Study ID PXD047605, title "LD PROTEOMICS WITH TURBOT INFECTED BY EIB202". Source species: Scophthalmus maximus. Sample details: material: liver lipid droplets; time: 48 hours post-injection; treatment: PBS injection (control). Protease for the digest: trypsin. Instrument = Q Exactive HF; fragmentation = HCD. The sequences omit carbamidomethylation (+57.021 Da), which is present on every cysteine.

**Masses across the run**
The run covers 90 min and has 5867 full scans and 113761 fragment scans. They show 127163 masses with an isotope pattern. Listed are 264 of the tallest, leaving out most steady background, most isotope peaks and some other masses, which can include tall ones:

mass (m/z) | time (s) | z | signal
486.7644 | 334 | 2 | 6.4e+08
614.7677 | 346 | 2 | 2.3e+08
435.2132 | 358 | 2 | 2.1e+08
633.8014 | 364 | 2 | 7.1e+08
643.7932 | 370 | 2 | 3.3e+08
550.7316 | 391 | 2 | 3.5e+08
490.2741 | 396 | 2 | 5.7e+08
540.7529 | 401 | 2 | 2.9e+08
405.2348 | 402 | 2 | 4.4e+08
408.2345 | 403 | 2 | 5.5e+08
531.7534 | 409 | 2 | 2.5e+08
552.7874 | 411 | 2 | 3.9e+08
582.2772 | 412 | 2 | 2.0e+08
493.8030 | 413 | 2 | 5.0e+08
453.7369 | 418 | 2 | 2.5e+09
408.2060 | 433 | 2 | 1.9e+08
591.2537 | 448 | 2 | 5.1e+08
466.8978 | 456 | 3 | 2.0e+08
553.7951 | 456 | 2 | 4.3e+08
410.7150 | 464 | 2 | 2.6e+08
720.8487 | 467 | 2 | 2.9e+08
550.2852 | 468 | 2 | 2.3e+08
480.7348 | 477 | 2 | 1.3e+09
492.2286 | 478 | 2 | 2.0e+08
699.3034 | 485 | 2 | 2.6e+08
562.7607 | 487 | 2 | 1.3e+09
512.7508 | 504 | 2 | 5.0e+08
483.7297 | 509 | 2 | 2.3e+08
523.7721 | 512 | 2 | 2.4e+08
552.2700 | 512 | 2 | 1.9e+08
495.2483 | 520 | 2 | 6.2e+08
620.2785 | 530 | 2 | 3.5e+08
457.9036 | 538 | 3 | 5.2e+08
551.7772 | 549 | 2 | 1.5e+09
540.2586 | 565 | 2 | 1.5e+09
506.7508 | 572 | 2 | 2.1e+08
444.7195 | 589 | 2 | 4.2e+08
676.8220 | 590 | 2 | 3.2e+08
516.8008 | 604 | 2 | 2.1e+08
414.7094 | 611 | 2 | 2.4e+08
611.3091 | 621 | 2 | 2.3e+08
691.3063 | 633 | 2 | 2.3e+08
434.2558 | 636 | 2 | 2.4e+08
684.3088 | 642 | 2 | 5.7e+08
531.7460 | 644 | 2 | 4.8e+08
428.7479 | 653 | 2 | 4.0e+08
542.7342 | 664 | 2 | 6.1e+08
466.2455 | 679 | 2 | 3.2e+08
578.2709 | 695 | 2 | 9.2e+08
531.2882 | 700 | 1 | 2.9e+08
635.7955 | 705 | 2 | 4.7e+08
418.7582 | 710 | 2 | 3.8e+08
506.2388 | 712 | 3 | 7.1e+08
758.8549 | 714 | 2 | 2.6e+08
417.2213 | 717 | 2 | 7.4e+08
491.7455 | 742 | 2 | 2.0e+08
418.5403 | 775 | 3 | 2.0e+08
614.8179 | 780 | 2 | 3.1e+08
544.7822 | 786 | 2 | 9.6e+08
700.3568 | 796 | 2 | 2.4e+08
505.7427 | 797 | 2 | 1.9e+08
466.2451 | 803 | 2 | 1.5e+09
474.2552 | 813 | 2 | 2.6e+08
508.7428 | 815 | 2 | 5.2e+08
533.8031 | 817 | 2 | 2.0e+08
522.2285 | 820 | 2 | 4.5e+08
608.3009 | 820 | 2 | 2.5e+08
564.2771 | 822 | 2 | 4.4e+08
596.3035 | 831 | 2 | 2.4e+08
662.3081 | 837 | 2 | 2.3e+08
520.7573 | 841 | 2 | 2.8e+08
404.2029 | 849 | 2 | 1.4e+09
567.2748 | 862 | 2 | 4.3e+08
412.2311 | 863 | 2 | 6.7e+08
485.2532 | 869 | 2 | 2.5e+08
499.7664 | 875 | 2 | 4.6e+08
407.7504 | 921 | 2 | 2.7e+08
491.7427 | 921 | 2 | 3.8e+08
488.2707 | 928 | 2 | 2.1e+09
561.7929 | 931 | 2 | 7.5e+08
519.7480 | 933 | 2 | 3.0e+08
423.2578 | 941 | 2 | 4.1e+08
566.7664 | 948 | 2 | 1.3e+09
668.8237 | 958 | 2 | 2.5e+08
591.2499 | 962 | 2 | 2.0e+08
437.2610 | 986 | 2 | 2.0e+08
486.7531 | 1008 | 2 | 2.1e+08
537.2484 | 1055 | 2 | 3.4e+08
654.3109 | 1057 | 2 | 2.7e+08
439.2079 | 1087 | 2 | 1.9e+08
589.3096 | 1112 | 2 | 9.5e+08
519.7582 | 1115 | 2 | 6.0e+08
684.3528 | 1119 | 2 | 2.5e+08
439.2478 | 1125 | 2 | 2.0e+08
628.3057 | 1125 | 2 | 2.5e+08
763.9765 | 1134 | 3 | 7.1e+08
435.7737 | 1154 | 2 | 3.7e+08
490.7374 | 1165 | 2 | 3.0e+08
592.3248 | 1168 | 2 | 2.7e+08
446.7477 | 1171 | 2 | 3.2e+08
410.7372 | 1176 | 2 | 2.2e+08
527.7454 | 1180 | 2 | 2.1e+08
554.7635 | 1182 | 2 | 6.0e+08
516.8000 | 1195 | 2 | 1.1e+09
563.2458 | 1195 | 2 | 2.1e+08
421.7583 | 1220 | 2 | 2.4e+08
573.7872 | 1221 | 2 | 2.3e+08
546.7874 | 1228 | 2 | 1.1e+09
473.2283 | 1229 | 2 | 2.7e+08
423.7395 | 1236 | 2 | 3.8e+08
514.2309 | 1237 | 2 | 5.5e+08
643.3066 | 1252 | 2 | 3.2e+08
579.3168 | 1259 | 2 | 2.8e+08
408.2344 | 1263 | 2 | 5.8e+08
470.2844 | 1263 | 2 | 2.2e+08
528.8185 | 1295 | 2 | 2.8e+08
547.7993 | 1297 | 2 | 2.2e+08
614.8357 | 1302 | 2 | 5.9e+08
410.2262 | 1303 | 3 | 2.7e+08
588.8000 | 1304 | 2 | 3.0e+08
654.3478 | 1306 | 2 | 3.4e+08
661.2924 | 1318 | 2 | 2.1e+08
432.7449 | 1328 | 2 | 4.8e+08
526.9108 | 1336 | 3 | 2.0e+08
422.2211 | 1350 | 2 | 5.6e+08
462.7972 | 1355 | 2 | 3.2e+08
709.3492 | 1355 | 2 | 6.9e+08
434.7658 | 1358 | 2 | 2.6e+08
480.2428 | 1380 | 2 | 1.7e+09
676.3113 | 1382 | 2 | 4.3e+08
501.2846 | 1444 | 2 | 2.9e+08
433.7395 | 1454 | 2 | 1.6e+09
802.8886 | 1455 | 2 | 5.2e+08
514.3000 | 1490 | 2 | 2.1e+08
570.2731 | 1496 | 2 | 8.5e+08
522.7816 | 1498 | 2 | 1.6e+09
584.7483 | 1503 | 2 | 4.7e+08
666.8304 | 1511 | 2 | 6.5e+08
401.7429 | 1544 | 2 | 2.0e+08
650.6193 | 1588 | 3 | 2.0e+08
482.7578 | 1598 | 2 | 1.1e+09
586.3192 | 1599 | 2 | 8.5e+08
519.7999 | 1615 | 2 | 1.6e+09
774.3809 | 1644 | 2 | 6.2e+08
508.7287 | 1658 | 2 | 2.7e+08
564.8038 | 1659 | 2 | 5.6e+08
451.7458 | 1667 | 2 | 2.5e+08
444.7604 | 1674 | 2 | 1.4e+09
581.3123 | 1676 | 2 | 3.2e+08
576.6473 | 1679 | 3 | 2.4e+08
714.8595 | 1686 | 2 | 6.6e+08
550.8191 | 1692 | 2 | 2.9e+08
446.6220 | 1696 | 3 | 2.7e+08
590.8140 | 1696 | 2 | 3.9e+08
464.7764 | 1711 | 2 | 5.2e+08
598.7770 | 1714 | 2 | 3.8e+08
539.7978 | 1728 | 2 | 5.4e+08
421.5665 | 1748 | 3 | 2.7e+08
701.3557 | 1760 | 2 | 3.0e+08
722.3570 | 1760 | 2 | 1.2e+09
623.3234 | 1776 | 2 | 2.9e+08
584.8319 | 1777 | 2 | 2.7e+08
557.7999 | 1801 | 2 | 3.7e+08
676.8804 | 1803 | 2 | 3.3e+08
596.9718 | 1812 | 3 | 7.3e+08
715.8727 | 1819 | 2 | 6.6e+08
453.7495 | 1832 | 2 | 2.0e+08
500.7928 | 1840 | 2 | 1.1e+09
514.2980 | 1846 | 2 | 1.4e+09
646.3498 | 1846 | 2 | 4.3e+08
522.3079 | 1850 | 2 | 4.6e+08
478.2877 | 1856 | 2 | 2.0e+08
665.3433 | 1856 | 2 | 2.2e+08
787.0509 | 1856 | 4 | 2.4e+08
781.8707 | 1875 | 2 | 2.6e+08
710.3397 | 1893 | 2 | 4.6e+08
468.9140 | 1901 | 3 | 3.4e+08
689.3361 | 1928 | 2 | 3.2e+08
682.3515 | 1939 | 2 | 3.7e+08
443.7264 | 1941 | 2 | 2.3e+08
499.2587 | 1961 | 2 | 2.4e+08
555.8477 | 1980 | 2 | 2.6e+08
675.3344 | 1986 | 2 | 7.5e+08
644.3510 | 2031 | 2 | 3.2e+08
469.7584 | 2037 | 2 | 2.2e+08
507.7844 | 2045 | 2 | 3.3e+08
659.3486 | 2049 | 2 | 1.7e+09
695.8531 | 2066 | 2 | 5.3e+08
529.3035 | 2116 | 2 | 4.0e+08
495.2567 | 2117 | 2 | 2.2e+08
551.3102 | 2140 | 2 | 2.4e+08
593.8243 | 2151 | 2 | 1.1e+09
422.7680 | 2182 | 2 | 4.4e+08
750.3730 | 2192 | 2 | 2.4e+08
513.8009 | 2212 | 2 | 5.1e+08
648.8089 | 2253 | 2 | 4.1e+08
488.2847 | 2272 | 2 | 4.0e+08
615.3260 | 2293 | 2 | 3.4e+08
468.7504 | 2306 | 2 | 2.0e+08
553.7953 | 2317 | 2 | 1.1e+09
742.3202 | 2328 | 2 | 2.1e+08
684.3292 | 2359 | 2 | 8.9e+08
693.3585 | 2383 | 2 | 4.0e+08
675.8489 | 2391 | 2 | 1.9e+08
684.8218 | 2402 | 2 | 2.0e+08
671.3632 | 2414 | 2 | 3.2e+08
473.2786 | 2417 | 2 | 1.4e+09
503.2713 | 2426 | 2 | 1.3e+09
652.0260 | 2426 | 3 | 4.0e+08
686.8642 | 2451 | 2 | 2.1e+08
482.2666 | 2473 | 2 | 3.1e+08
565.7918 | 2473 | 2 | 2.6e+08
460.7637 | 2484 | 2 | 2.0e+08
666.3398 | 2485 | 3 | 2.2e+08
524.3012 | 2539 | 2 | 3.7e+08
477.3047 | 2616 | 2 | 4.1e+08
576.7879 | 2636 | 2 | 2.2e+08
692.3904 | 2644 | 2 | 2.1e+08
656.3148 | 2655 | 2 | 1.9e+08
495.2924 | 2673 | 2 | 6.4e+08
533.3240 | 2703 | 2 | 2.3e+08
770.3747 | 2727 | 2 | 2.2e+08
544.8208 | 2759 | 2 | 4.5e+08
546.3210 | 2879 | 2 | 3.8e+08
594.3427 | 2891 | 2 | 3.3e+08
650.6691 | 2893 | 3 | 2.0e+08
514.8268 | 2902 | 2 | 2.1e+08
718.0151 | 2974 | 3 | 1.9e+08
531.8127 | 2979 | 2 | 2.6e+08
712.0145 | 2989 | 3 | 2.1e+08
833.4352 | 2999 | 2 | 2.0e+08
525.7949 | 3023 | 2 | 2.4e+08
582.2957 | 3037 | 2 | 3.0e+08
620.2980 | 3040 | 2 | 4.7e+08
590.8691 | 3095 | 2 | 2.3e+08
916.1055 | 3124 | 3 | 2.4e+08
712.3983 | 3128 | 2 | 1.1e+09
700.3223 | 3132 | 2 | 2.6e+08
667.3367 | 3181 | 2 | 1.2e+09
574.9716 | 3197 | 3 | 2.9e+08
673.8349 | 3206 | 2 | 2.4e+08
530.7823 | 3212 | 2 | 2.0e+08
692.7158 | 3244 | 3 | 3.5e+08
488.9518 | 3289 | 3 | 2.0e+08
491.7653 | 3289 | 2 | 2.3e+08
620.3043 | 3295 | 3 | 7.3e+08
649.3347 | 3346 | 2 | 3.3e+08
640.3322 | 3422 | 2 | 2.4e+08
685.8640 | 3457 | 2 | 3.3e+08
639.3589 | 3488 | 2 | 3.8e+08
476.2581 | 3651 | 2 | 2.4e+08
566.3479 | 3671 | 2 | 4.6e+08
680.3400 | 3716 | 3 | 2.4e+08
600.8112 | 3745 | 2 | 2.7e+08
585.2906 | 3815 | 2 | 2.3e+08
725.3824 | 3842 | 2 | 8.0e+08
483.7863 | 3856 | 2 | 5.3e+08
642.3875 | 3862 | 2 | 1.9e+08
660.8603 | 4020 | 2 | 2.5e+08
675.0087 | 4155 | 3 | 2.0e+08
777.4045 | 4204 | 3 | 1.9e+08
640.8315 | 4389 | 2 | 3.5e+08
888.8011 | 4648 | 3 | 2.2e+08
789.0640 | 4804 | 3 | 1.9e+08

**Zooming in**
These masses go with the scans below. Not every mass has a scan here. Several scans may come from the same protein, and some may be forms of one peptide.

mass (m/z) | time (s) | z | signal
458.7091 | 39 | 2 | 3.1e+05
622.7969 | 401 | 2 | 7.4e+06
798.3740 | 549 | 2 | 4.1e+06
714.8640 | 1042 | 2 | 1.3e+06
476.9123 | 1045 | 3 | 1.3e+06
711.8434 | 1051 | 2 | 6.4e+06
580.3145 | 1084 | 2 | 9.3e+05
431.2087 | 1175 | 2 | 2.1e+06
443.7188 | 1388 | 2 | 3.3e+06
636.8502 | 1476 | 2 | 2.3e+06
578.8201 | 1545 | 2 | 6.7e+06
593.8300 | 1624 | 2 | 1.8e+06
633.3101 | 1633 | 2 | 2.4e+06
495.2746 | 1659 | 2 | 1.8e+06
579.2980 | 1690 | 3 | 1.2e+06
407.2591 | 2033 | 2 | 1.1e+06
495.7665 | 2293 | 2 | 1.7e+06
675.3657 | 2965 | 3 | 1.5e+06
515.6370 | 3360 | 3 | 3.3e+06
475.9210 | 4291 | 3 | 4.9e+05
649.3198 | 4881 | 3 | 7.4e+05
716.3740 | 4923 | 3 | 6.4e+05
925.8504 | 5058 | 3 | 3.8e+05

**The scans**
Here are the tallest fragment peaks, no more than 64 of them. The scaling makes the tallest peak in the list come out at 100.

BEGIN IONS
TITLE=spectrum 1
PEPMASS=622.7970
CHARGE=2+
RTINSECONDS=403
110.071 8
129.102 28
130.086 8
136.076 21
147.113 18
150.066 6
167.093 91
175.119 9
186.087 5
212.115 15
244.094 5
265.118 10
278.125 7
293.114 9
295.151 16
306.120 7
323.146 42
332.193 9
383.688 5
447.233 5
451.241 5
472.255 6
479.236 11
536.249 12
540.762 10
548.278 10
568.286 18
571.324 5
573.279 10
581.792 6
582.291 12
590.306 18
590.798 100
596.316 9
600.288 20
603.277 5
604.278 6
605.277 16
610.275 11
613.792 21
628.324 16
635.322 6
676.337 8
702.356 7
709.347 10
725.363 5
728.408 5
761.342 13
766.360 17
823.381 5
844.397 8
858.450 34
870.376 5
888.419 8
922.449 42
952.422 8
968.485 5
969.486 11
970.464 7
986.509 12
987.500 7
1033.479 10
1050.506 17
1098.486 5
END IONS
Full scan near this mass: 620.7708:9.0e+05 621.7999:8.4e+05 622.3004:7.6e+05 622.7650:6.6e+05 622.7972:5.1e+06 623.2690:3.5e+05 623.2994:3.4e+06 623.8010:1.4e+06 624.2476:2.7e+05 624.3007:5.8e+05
Plausible peptides:
#1 QDLYEPTHGGK: 65%
Labelled peaks:
ion	m/z
imm H	110.071
y1-H2O	129.102
y1-NH3	130.086
imm Y	136.076
y1	147.113
b2	244.094
y6	596.316
precursor-H2O^2	613.792
y7	725.363
y8	888.419
b10	1098.486
Probably co-isolated: YEEM[Oxidation]QTSANR, 2+, precursor 622.76. Ions: y1 175.119, b2 293.114, y4 447.233, y5 548.278, y6 676.337, y8 952.422

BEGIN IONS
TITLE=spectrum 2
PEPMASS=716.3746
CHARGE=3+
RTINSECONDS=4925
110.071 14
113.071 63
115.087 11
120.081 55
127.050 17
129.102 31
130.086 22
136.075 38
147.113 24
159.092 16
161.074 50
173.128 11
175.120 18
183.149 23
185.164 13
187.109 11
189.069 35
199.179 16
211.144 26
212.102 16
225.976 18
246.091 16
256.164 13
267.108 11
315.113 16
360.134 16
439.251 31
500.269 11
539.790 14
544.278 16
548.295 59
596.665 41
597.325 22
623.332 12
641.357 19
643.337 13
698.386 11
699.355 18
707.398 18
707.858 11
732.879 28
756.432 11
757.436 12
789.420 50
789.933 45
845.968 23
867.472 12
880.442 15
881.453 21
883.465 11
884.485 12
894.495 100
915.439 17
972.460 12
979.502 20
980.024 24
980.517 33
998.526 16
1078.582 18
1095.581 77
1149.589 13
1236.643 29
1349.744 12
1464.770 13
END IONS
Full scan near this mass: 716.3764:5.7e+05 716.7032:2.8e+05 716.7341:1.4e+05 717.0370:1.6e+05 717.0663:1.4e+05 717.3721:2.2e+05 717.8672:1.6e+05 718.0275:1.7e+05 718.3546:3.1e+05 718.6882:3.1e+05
Plausible peptides:
#1 GMGNPLLDISAVVDKDFLDK: 99%
Labelled peaks:
ion	m/z
imm F	120.081
y1-H2O	129.102
y1-NH3	130.086
y1	147.113
a2	161.074
b2	189.069
b3	246.091
b4	360.134
y9^2	539.790
y13^2	732.879
y14^2	789.420
y15^2	845.968
y7	880.442
y16^2	894.495
y8	979.502
y18^2	980.024
y18^2 isotope	980.517
y9	1078.582
y11	1236.643
y12	1349.744
y13	1464.770

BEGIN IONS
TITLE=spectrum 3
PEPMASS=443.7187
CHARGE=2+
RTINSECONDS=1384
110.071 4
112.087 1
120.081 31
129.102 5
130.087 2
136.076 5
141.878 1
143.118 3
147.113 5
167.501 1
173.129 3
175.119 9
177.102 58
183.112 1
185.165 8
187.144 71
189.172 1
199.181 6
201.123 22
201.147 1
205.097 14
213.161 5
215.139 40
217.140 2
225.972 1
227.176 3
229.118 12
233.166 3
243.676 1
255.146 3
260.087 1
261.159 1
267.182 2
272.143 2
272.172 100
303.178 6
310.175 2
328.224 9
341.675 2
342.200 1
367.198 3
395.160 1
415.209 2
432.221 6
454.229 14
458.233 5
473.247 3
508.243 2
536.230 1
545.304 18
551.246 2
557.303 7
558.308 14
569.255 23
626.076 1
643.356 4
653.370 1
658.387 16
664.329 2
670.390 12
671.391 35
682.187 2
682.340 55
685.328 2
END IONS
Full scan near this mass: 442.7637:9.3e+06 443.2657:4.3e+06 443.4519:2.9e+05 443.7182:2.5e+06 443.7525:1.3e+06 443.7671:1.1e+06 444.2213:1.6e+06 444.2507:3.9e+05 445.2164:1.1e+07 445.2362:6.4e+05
Plausible peptides:
#1 GFLDSGYK: 99%
Labelled peaks:
ion	m/z
imm F	120.081
y1-H2O	129.102
y1-NH3	130.087
imm Y	136.076
y1	147.113
a2	177.102
b2	205.097
internal DSG	260.087
y2	310.175
y6^2	341.675
y3	367.198
y7^2	415.209
y4	454.229
y5-H2O	551.246
y5	569.255
y6-H2O	664.329
y6	682.340
Probably co-isolated: TLLVADPR, 2+, precursor 442.76. Ions: y1 175.119, b2 215.139, y2 272.172, b3 328.224, y4 458.233, y5 557.303, y6 670.390

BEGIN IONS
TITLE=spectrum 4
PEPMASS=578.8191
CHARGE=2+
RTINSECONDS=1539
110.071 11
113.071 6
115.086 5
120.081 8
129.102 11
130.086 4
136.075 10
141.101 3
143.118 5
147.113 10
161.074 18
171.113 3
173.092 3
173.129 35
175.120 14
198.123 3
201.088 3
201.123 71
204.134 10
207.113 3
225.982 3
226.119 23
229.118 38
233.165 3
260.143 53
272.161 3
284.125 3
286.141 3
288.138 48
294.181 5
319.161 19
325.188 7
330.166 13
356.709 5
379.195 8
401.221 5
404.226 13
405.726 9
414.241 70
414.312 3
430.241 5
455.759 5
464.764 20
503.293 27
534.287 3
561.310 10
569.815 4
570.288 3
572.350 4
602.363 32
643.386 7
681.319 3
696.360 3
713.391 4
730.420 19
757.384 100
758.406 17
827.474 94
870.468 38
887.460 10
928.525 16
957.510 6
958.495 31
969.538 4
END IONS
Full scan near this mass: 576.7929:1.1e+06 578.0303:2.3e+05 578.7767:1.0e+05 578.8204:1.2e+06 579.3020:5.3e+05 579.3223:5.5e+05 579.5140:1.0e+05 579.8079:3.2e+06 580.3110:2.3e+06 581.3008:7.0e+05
Plausible peptides:
#1 DITPQVVSAAR: 99%
Labelled peaks:
ion	m/z
y1	175.120
internal PQ-CO	198.123
a2	201.123
internal PQ	226.119
b2	229.118
internal PQV	325.188
b3	330.166
y7-H2O^2	356.709
y4	404.226
y8-NH3^2	405.726
y8^2	414.241
y9-H2O^2	455.759
y9^2	464.764
y5	503.293
precursor-H2O^2	569.815
y6	602.363
y7-NH3	713.391
y7	730.420
y8	827.474
y9	928.525

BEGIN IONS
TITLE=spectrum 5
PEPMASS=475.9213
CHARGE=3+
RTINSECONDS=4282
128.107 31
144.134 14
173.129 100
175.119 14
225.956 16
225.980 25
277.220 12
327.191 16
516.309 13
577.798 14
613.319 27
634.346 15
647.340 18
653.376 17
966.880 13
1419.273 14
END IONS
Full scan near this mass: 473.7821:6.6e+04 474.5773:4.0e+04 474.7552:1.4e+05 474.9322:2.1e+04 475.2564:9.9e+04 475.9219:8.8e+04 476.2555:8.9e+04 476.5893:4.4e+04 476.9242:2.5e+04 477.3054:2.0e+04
Plausible peptides:
#1 SIADSWLHLLDR: 90%
Labelled peaks:
ion	m/z
a2	173.129
y1	175.119
y5^2	327.191
y4	516.309
y9^2	577.798
y10^2	613.319
y5	653.376

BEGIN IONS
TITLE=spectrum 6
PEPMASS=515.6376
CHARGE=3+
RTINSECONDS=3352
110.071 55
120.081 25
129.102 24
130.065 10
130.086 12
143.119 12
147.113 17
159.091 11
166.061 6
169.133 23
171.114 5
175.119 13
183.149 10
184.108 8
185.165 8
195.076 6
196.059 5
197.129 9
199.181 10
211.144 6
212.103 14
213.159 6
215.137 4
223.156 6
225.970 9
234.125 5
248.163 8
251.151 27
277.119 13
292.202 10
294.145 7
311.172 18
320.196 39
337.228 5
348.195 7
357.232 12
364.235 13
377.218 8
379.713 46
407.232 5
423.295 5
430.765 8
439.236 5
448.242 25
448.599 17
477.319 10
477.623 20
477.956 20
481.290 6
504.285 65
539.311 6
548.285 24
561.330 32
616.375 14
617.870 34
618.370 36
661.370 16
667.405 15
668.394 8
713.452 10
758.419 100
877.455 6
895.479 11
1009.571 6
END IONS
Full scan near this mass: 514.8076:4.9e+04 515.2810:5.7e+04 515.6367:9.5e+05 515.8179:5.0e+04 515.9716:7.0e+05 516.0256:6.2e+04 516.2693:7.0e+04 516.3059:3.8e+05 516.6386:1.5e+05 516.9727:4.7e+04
Plausible peptides:
#1 NPVLLLHPLGGWTK: 99%
Labelled peaks:
ion	m/z
imm H	110.071
y1-H2O	129.102
y1-NH3	130.086
internal LG-CO	143.119
y1	147.113
imm W	159.091
internal PV-CO	169.133
internal LG	171.114
internal PL-CO	183.149
a2	184.108
internal VL-CO	185.165
b2-NH3	195.076
internal PV	197.129
internal PL	211.144
b2	212.103
internal VL	213.159
internal LH-CO	223.156
y2	248.163
internal LH	251.151
b3-NH3	294.145
b3	311.172
internal LLH	364.235
y7^2	379.713
b4-NH3	407.232
internal PVLL	423.295
y8-H2O^2	439.236
y8^2	448.242
internal LLLH	477.319
y13^3	477.623
y13^3 isotope	477.956
y5	548.285
y10^2	561.330
y11^2	617.870
y11^2 isotope	618.370
y6	661.370
y12^2	667.405
y7	758.419
y8	895.479

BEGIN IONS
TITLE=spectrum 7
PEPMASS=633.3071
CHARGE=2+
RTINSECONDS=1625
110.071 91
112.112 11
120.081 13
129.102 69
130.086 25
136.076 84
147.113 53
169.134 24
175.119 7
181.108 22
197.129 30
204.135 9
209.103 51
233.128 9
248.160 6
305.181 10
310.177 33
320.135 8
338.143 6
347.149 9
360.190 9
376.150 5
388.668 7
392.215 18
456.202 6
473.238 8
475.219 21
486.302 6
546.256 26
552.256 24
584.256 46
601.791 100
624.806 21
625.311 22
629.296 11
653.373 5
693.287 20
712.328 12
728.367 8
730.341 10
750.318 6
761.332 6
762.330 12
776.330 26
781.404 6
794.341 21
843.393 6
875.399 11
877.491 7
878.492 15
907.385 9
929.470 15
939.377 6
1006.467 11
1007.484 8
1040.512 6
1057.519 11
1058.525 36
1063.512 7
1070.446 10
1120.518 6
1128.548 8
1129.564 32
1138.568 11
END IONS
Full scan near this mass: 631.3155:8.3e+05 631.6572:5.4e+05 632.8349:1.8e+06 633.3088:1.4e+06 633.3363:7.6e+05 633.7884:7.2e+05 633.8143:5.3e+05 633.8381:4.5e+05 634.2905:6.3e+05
Plausible peptides:
#1 HAEFEFISGTK: 90%
Labelled peaks:
ion	m/z
imm H	110.071
imm F	120.081
y1-H2O	129.102
y1-NH3	130.086
y1	147.113
a2	181.108
b2	209.103
y2	248.160
y3	305.181
b3-H2O	320.135
b3	338.143
y4	392.215
precursor-NH3^2	624.806
precursor-NH3^2 isotope	625.311
b6	761.332
y7	781.404
y9-NH3	1040.512
y9	1057.519
y10	1128.548

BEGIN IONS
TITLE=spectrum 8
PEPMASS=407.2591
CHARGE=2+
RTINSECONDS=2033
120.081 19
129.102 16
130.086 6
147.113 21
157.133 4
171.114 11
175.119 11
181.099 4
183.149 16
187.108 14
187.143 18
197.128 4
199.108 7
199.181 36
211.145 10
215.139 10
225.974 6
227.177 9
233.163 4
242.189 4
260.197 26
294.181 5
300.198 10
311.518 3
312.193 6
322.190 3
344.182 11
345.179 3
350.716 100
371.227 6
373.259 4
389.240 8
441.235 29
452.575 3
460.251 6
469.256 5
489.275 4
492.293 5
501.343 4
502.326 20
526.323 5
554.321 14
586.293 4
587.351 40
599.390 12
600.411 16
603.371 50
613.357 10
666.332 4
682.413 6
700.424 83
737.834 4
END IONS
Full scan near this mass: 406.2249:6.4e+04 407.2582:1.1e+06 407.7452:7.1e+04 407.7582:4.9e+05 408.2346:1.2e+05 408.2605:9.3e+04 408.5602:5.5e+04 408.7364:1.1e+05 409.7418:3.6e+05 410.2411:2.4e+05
Plausible peptides:
#1 LPTIEIK: 99%
Labelled peaks:
ion	m/z
y1-H2O	129.102
y1-NH3	130.086
y1	147.113
internal PT-CO	171.114
internal PT-H2O	181.099
a2	183.149
internal TI-CO	187.143
internal TI-H2O	197.128
internal PT	199.108
b2	211.145
internal TI	215.139
y2	260.197
b3-H2O	294.181
b3	312.193
internal TIE	344.182
y6^2	350.716
y3-H2O	371.227
y3	389.240
internal PTIE	441.235
y4	502.326
a5	526.323
b5	554.321
y5	603.371
y6-H2O	682.413
y6	700.424

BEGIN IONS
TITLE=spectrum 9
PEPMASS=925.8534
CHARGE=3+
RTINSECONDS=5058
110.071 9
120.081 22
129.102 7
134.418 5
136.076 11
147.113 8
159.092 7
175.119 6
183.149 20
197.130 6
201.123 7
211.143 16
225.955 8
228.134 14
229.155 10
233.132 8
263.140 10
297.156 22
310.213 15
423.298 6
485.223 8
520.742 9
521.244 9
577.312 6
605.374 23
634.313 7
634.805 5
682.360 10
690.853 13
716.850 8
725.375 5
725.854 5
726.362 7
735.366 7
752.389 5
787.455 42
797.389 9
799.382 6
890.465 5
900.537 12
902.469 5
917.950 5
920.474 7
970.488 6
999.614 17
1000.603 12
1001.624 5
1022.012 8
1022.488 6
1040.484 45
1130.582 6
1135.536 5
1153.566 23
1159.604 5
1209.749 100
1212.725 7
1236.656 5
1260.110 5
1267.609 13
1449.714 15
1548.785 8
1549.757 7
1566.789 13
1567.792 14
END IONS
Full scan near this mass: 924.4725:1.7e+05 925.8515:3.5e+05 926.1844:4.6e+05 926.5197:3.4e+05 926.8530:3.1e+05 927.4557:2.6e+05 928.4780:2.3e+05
Plausible peptides:
#1 HFGNLLDDGAINLSVPIVLPISTELK: 99%
Labelled peaks:
ion	m/z
imm H	110.071
imm F	120.081
y1-H2O	129.102
y1	147.113
internal PI-CO	183.149
internal VP	197.130
internal LS	201.123
internal PI	211.143
internal NL	228.134
internal VPI	310.213
internal PIVL	423.298
b9^2	485.223
b10^2	520.742
b10^2 isotope	521.244
y5	577.312
y11^2	605.374
b12^2	634.313
b6	682.360
b13^2	690.853
b14-NH3^2	725.854
b14-NH3^2 isotope	726.362
y7	787.455
b7	797.389
y8	900.537
y9	999.614
b10-H2O	1022.488
b10	1040.484
b11-H2O	1135.536
b11	1153.566
y11	1209.749
b12	1267.609
b14-H2O	1449.714
b15-H2O	1548.785
b15-NH3	1549.757
b15	1566.789
b15 isotope	1567.792

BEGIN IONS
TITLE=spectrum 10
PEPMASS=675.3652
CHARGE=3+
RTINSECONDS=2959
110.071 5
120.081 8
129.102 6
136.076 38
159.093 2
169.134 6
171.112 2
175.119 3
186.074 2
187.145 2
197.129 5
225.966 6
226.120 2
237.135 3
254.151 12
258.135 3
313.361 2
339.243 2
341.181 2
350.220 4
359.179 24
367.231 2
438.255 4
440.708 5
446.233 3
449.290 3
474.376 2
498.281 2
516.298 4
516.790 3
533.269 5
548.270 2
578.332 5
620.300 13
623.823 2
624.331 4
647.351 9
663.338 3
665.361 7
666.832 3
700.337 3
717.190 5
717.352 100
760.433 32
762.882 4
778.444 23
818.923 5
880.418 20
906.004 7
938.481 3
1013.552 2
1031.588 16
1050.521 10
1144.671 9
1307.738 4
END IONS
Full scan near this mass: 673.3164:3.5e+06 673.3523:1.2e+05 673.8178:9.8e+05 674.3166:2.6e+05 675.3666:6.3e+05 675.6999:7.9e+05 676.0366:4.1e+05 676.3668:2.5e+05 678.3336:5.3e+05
Plausible peptides:
#1 VHLVESIPVGLYPSSPSSR: 99%
Labelled peaks:
ion	m/z
imm H	110.071
imm Y	136.076
internal PV-CO	169.134
internal GL	171.112
y1	175.119
internal PV	197.129
b2	237.135
internal PVG	254.151
y5-H2O^2	258.135
b3	350.220
y7^2	359.179
internal IPVG	367.231
b8^2	438.255
y8^2	440.708
y4	446.233
b4	449.290
b10^2	516.298
y5	533.269
b5	578.332
y6	620.300
y12^2	623.823
b6-H2O	647.351
b6	665.361
y7	717.352
b7-H2O	760.433
b7	778.444
y8	880.418
b10	1031.588
y10	1050.521
b11	1144.671
b12	1307.738

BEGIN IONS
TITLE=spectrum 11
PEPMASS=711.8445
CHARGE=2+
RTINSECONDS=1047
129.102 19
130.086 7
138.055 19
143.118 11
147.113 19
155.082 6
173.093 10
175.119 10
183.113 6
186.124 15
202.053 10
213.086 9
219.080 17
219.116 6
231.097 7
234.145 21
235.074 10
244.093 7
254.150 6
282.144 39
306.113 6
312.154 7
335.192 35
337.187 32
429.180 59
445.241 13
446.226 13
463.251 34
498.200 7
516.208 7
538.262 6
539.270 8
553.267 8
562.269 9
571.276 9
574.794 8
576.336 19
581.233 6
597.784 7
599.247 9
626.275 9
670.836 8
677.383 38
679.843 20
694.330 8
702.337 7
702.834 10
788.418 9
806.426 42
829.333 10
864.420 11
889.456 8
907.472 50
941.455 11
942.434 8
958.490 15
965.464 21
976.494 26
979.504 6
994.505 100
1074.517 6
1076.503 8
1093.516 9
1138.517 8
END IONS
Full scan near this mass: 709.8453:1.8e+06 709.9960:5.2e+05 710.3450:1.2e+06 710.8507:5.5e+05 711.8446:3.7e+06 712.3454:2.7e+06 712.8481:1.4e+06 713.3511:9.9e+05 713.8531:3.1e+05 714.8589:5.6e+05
Plausible peptides:
#1 ETVQTTEDQIMK: 90%
Labelled peaks:
ion	m/z
y1-H2O	129.102
y1-NH3	130.086
y1	147.113
b2-H2O	213.086
b2	231.097
b3-H2O	312.154
y9-H2O^2	538.262
precursor-H2O^2	702.834
y7	864.420
y8	965.464
y9-NH3	1076.503
y9	1093.516

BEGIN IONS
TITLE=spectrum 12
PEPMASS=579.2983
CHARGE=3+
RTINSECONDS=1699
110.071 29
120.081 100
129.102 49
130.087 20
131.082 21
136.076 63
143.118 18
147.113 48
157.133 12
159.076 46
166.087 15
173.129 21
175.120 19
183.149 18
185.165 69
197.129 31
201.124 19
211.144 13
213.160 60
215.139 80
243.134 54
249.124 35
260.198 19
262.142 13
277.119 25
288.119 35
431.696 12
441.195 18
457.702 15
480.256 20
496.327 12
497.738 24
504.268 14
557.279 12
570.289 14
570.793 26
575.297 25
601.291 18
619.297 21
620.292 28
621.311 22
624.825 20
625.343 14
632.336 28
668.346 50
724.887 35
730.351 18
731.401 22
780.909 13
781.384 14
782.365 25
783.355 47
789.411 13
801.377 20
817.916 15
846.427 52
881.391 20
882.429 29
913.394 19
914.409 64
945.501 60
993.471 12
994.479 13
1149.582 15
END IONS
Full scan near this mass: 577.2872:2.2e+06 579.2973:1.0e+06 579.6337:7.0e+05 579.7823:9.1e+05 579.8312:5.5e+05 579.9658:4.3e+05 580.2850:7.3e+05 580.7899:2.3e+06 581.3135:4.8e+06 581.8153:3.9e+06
Plausible peptides:
#1 TGELSVNECLHHVLK: 99%
Labelled peaks:
ion	m/z
imm H	110.071
y1-H2O	129.102
y1-NH3	130.087
a2	131.082
y1	147.113
b2	159.076
y2	260.198
b3	288.119
y4	496.327
y9^2	575.297
y10^2	624.825
y11^2	668.346
y12^2	724.887
y13-NH3^2	780.909
y13^2	789.411
y14^2	817.916
y9	1149.582

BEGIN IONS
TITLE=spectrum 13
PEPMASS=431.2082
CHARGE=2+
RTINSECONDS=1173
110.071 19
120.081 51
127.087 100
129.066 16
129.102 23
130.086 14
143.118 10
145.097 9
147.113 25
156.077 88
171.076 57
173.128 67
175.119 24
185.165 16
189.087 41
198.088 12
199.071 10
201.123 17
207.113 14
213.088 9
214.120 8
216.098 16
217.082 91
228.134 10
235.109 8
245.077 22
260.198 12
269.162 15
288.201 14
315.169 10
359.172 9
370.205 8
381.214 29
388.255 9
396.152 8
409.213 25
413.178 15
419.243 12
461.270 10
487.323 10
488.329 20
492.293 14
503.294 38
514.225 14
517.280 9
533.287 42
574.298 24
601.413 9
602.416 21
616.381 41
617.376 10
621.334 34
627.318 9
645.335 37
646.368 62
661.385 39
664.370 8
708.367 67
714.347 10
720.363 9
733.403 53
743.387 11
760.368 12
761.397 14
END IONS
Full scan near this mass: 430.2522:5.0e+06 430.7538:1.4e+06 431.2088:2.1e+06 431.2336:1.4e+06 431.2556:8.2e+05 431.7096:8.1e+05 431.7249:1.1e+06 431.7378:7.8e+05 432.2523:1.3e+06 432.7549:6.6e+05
Plausible peptides:
#1 TDAGFTLH: 99%
Labelled peaks:
ion	m/z
imm H	110.071
imm F	120.081
y1	156.077
a2	189.087
b2-H2O	199.071
b2	217.082
y2	269.162
y3	370.205
y4	517.280
y5	574.298
y6-H2O	627.318
y6	645.335
y7	760.368

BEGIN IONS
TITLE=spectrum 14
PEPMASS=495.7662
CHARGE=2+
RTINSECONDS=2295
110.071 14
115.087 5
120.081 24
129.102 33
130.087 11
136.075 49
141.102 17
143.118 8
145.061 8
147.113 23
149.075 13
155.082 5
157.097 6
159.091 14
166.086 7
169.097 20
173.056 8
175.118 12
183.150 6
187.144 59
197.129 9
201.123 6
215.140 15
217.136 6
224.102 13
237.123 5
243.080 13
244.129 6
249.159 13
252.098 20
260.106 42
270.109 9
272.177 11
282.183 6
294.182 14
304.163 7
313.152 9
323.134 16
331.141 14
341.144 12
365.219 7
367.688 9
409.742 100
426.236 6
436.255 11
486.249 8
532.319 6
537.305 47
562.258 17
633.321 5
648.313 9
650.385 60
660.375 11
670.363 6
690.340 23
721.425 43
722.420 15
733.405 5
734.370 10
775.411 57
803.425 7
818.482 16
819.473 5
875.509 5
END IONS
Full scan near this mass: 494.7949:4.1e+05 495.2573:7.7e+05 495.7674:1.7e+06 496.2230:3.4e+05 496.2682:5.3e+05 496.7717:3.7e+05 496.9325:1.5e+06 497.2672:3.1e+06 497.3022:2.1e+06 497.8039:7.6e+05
Plausible peptides:
#1 N[Deamidated]GPALTAAFK: 98%
Labelled peaks:
ion	m/z
imm F	120.081
y1-H2O	129.102
y1-NH3	130.087
internal PA-CO	141.102
a2	145.061
y1	147.113
internal GP	155.082
internal PA	169.097
b2	173.056
internal LT-CO	187.144
internal LT-H2O	197.129
internal LT	215.140
internal TAA	244.129
b3-H2O	252.098
b3	270.109
internal PAL	282.183
y2	294.182
a4	313.152
b4-H2O	323.134
b4	341.144
y3	365.219
y8^2	409.742
y4	436.255
y5	537.305
y6	650.385
y7	721.425
y8	818.482
y9	875.509

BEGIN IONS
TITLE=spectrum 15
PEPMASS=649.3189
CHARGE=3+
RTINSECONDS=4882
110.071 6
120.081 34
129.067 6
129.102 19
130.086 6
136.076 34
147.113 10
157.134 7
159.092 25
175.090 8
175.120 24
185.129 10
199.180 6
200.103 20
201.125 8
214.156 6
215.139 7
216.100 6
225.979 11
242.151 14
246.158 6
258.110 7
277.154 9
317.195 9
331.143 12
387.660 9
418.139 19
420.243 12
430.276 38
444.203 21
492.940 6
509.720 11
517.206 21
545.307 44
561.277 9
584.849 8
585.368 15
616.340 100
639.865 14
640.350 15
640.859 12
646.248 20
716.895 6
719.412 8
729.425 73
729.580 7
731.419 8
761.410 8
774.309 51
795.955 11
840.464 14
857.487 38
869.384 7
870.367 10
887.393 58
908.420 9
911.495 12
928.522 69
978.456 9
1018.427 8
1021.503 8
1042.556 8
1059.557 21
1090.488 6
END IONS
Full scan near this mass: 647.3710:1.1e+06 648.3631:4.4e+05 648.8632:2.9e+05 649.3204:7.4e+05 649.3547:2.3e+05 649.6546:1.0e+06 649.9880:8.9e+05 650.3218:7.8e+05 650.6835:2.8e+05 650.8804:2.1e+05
Plausible peptides:
#1 CEQVEQLMAQLADLAAR: 99%
Labelled peaks:
ion	m/z
internal LA-CO	157.134
y1	175.120
internal LA	185.129
internal AQ	200.103
internal QL-CO	214.156
internal QL	242.151
y2	246.158
internal EQ	258.110
y3	317.195
internal MAQ	331.143
b3	418.139
y8-H2O^2	420.243
y4	430.276
b4	517.206
y5	545.307
y6	616.340
b5	646.248
y7	729.425
b6	774.309
y8-NH3	840.464
y8	857.487
b7-H2O	869.384
b7-NH3	870.367
b7	887.393
y9-NH3	911.495
y9	928.522
b8	1018.427
y10	1059.557

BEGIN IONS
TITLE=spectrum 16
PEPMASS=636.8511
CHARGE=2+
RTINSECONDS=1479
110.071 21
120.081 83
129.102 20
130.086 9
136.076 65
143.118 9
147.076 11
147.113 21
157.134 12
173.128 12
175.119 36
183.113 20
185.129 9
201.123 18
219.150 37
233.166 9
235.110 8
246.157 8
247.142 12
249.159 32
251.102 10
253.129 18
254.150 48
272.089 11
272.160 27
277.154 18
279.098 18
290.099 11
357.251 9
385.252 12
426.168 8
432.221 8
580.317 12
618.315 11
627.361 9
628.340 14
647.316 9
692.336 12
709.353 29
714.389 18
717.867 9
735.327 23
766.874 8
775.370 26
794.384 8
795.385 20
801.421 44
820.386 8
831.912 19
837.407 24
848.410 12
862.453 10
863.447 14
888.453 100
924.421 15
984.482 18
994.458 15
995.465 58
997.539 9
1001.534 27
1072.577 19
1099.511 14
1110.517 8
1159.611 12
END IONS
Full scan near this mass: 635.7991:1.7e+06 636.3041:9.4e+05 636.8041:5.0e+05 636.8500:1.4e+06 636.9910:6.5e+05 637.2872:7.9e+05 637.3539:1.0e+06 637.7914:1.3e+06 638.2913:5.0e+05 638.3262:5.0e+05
Plausible peptides:
#1 LSALSSSQNPLR: 99%
Labelled peaks:
ion	m/z
a2	173.128
y1	175.119
b2-H2O	183.113
b2	201.123
b3-H2O	254.150
b3	272.160
a4	357.251
b4	385.252
y11^2	580.317
y5	627.361
precursor-NH3^2	628.340
y6	714.389
y7	801.421
b9	888.453
y9	1001.534
y10	1072.577
y11	1159.611

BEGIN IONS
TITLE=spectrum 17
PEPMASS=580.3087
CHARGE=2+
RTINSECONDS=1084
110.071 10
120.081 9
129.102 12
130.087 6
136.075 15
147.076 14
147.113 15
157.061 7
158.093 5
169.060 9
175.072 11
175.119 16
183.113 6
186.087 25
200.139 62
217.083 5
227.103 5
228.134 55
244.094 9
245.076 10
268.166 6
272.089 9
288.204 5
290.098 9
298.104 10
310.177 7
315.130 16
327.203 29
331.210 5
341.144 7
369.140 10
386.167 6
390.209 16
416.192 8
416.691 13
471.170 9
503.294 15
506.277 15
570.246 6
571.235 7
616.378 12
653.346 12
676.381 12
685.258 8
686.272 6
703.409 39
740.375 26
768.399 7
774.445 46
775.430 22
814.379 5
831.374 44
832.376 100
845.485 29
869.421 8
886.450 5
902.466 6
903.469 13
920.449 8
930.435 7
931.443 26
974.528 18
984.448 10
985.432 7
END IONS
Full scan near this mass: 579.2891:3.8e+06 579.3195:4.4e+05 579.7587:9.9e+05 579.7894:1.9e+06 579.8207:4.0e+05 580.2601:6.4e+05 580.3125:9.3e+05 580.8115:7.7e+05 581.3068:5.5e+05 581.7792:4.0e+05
Plausible peptides:
#1 ANEAASLISQR: 99%
Labelled peaks:
ion	m/z
a2	158.093
b2-NH3	169.060
y1	175.119
b2	186.087
b3-NH3	298.104
b3	315.130
b4-NH3	369.140
b4	386.167
y3	390.209
y4	503.294
y5	616.378
y6	703.409
y7	774.445
y8	845.485
y9	974.528

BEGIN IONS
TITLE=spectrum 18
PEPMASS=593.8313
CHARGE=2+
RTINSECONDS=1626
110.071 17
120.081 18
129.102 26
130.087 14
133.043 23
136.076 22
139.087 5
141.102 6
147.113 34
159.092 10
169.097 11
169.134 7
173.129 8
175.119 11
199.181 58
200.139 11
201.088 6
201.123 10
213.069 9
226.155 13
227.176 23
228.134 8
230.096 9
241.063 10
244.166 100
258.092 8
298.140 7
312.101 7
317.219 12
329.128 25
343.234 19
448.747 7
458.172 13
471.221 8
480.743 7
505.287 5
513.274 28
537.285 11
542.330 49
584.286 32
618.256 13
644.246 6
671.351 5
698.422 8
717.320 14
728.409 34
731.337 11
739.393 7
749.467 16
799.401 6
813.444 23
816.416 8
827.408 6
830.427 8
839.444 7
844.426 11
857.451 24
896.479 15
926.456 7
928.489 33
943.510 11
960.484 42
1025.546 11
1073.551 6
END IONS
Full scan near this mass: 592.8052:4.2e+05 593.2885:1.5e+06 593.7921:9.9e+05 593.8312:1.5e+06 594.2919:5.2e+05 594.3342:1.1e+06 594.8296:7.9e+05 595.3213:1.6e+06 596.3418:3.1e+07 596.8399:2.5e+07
Plausible peptides:
#1 LLM[Oxidation]DQNIVPK: 99%
Labelled peaks:
ion	m/z
y1-H2O	129.102
y1-NH3	130.087
y1	147.113
a2	199.181
y2-H2O	226.155
b2	227.176
y2	244.166
y3	343.234
y8-CH4SO^2	448.747
b4-H2O	471.221
y8^2	480.743
y9-CH4SO^2	505.287
y9^2	537.285
y6	698.422
b6	731.337
y7	813.444
b7-NH3	827.408
b7	844.426
y8-CH4SO	896.479
b8-NH3	926.456
y8	960.484
y9	1073.551
Probably co-isolated: CPAEWPQGLK, 2+, precursor 593.29. Ions: b2 258.092, y3 317.219, b3 329.128, b4 458.172, y5 542.330, b5 644.246, y6 728.409, y7 857.451, y8 928.489, y9 1025.546

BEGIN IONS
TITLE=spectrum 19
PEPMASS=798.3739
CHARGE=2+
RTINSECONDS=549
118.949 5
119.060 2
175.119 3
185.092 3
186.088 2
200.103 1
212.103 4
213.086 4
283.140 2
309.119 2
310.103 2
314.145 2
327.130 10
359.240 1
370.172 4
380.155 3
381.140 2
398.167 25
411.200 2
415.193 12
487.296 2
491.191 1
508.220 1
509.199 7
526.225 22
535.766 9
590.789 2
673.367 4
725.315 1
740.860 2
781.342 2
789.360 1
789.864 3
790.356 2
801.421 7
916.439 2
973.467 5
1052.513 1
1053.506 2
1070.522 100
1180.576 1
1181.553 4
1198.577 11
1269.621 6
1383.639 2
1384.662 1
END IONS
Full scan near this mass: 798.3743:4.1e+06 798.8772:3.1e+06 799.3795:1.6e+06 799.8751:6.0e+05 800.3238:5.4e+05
Plausible peptides:
#1 DPNAQPGDQGEQAIR: 99%
Labelled peaks:
ion	m/z
y1	175.119
a2	185.092
internal NA	186.088
internal AQ	200.103
internal PN	212.103
b2	213.086
internal PNA	283.140
b3-H2O	309.119
b3-NH3	310.103
internal NAQ	314.145
b3	327.130
y3	359.240
a4	370.172
b4-H2O	380.155
b4-NH3	381.140
b4	398.167
internal PNAQ	411.200
y4	487.296
b5-H2O	508.220
b5-NH3	509.199
b5	526.225
y10^2	535.766
y11-H2O^2	590.789
y6	673.367
y14^2	740.860
precursor-H2O^2	789.360
precursor-NH3^2	789.864
y7	801.421
y8	916.439
y9	973.467
y10-H2O	1052.513
y10-NH3	1053.506
y10	1070.522
y11-H2O	1180.576
y11-NH3	1181.553
y11	1198.577
y12	1269.621

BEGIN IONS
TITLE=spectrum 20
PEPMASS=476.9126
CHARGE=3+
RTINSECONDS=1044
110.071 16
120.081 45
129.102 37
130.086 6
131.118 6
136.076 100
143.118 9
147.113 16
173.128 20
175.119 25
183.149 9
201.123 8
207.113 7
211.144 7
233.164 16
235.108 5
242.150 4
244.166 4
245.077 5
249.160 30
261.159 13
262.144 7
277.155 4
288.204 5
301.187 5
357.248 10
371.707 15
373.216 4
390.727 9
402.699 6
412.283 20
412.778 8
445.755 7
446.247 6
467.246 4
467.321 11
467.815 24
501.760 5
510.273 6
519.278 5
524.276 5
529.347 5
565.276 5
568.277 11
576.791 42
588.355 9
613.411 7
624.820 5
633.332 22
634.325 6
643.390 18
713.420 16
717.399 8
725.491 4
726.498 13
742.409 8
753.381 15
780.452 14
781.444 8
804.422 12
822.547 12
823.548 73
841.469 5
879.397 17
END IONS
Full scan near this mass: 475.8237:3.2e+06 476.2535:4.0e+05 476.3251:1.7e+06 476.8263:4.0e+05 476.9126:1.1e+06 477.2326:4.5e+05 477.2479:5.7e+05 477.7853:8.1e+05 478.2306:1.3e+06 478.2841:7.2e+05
Plausible peptides:
#1 YLDEQHNQLLR: 99%
Labelled peaks:
ion	m/z
imm H	110.071
imm Y	136.076
y1	175.119
a2	249.160
b2	277.155
y2	288.204
y6^2	390.727
y7-NH3^2	446.247
y8-H2O^2	510.273
y8^2	519.278
y4	529.347
y9-NH3^2	568.277
y9^2	576.791
y10-NH3^2	624.820
y10^2	633.332
y5	643.390
y6	780.452

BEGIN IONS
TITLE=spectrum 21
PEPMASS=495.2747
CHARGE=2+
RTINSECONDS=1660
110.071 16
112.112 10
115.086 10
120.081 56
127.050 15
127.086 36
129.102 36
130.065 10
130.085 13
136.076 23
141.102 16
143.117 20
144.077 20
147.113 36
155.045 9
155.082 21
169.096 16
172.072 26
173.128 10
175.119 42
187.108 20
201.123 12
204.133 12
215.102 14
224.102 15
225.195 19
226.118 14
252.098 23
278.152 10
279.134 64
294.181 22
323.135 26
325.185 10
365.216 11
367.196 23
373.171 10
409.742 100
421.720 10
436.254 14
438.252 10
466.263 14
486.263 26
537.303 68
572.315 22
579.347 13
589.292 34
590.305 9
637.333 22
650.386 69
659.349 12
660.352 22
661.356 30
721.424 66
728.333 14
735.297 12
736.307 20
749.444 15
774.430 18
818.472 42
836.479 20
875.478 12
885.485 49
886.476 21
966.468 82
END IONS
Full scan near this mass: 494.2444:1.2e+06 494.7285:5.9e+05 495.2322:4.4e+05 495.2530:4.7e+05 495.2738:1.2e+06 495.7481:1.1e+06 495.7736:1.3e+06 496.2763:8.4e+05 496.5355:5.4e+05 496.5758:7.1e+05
Relative to scan 14, the neutral mass is about 0.98 Da lighter. The peaks in common include that scan's y2, y3, y4, y5, y6, y7, y8 and y8^2. Moved by the same mass: scan 14's b2 to 172.072.
Plausible peptides:
#1 NGPALTAAFK: 99%
Labelled peaks:
ion	m/z
imm F	120.081
internal GP-CO	127.086
y1-H2O	129.102
y1-NH3	130.085
internal PA-CO	141.102
a2	144.077
y1	147.113
b2-NH3	155.045
internal GP	155.082
internal PA	169.096
b2	172.072
internal GPA	226.118
b3-NH3	252.098
y2	294.181
b4-NH3	323.135
y3	365.216
y8^2	409.742
y4	436.254
y9^2	438.252
y5	537.303
y6	650.386
y7	721.424
y8	818.472

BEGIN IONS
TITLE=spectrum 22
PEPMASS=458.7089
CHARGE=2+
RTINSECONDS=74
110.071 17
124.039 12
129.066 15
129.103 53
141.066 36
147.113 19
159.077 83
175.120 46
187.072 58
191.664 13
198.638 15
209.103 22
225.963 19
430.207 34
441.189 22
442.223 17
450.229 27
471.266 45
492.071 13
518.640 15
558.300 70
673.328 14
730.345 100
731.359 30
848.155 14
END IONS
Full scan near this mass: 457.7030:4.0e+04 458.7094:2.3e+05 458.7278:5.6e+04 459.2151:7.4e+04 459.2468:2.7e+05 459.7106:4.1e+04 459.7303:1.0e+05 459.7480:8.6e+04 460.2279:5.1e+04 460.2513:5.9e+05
Plausible peptides:
#1 GEGDSPQAR: 98%
Labelled peaks:
ion	m/z
a2	159.077
y1	175.120
b2	187.072
y4	471.266
y5	558.300
y6	673.328
y7	730.345

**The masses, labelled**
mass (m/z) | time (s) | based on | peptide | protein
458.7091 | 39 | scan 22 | GEGDSPQAR | Adenosine kinase (A0A6A4S1J4)
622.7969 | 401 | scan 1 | QDLYEPTHGGK (uncertain) | Uncharacterized protein (A0A6A4S5M0), if the peptide is right
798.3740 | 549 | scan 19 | DPNAQPGDQGEQAIR | Adenosine kinase (A0A6A4S1J4)
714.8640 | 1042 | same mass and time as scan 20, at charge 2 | YLDEQHNQLLR | non-specific serine/threonine protein kinase (A0A2U9B832)
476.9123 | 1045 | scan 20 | YLDEQHNQLLR | non-specific serine/threonine protein kinase (A0A2U9B832)
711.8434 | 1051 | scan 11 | ETVQTTEDQIMK | Adenosine kinase (A0A6A4S1J4)
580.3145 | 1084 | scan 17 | ANEAASLISQR | dbnlb
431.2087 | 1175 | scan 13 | TDAGFTLH | Adenosine kinase (A0A6A4S1J4)
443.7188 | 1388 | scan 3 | GFLDSGYK | Adenosine kinase (A0A6A4S1J4)
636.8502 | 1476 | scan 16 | LSALSSSQNPLR | pld7
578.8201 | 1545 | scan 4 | DITPQVVSAAR | Adenosine kinase (A0A6A4S1J4)
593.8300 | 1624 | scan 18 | LLM[Oxidation]DQNIVPK | Uncharacterized protein (A0A6A4S5M0)
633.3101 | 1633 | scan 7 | HAEFEFISGTK | Uncharacterized protein (A0A6A4S5M0)
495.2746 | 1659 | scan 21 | NGPALTAAFK | dbnlb
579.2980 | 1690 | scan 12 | TGELSVNECLHHVLK | Uncharacterized protein (A0A6A4S5M0)
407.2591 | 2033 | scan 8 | LPTIEIK | non-specific serine/threonine protein kinase (A0A2U9B832)
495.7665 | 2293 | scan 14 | N[Deamidated]GPALTAAFK | dbnlb
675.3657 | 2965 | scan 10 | VHLVESIPVGLYPSSPSSR | pld7
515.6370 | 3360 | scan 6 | NPVLLLHPLGGWTK | Uncharacterized protein (A0A6A4S5M0)
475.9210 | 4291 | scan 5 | SIADSWLHLLDR | pld7
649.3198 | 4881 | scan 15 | CEQVEQLMAQLADLAAR | Adenosine kinase (A0A6A4S1J4)
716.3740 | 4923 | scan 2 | GMGNPLLDISAVVDKDFLDK | Adenosine kinase (A0A6A4S1J4)
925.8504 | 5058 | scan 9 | HFGNLLDDGAINLSVPIVLPISTELK | Uncharacterized protein (A0A6A4S5M0)

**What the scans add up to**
- Scans 2, 3, 4, 11, 13, 15, 19 and 22: 8 peptides of Adenosine kinase (F2P81_022391, A0A6A4S1J4). These scans cover residues 60-71, 286-300, 545-570, 670-680, 816-823, 1048-1055 and 1068-1087 of its 1485 residues.
- Scans 5, 10 and 16: 3 peptides of Phospholipase D family, member 7 (pld7, A0A8D3AQ99). These scans cover residues 475-493, 495-506 and 656-667 of its 882 residues.
- Scans 6, 7, 9, 12 and 18: 5 peptides of Uncharacterized protein (F2P81_020316, A0A6A4S5M0). These scans cover residues 198-222, 286-311, 440-453 and 574-584 of its 971 residues. Scan 1 may belong here too.
- Scans 8 and 20: 2 peptides of non-specific serine/threonine protein kinase (SMAX5B_019376, A0A2U9B832). These scans cover residues 12-18 and 977-987 of its 1042 residues.
- Scans 14, 17 and 21: 2 peptides of Drebrin-like b (dbnlb, A0A8D2ZZA2). These scans cover residues 8-17 and 276-286 of its 477 residues.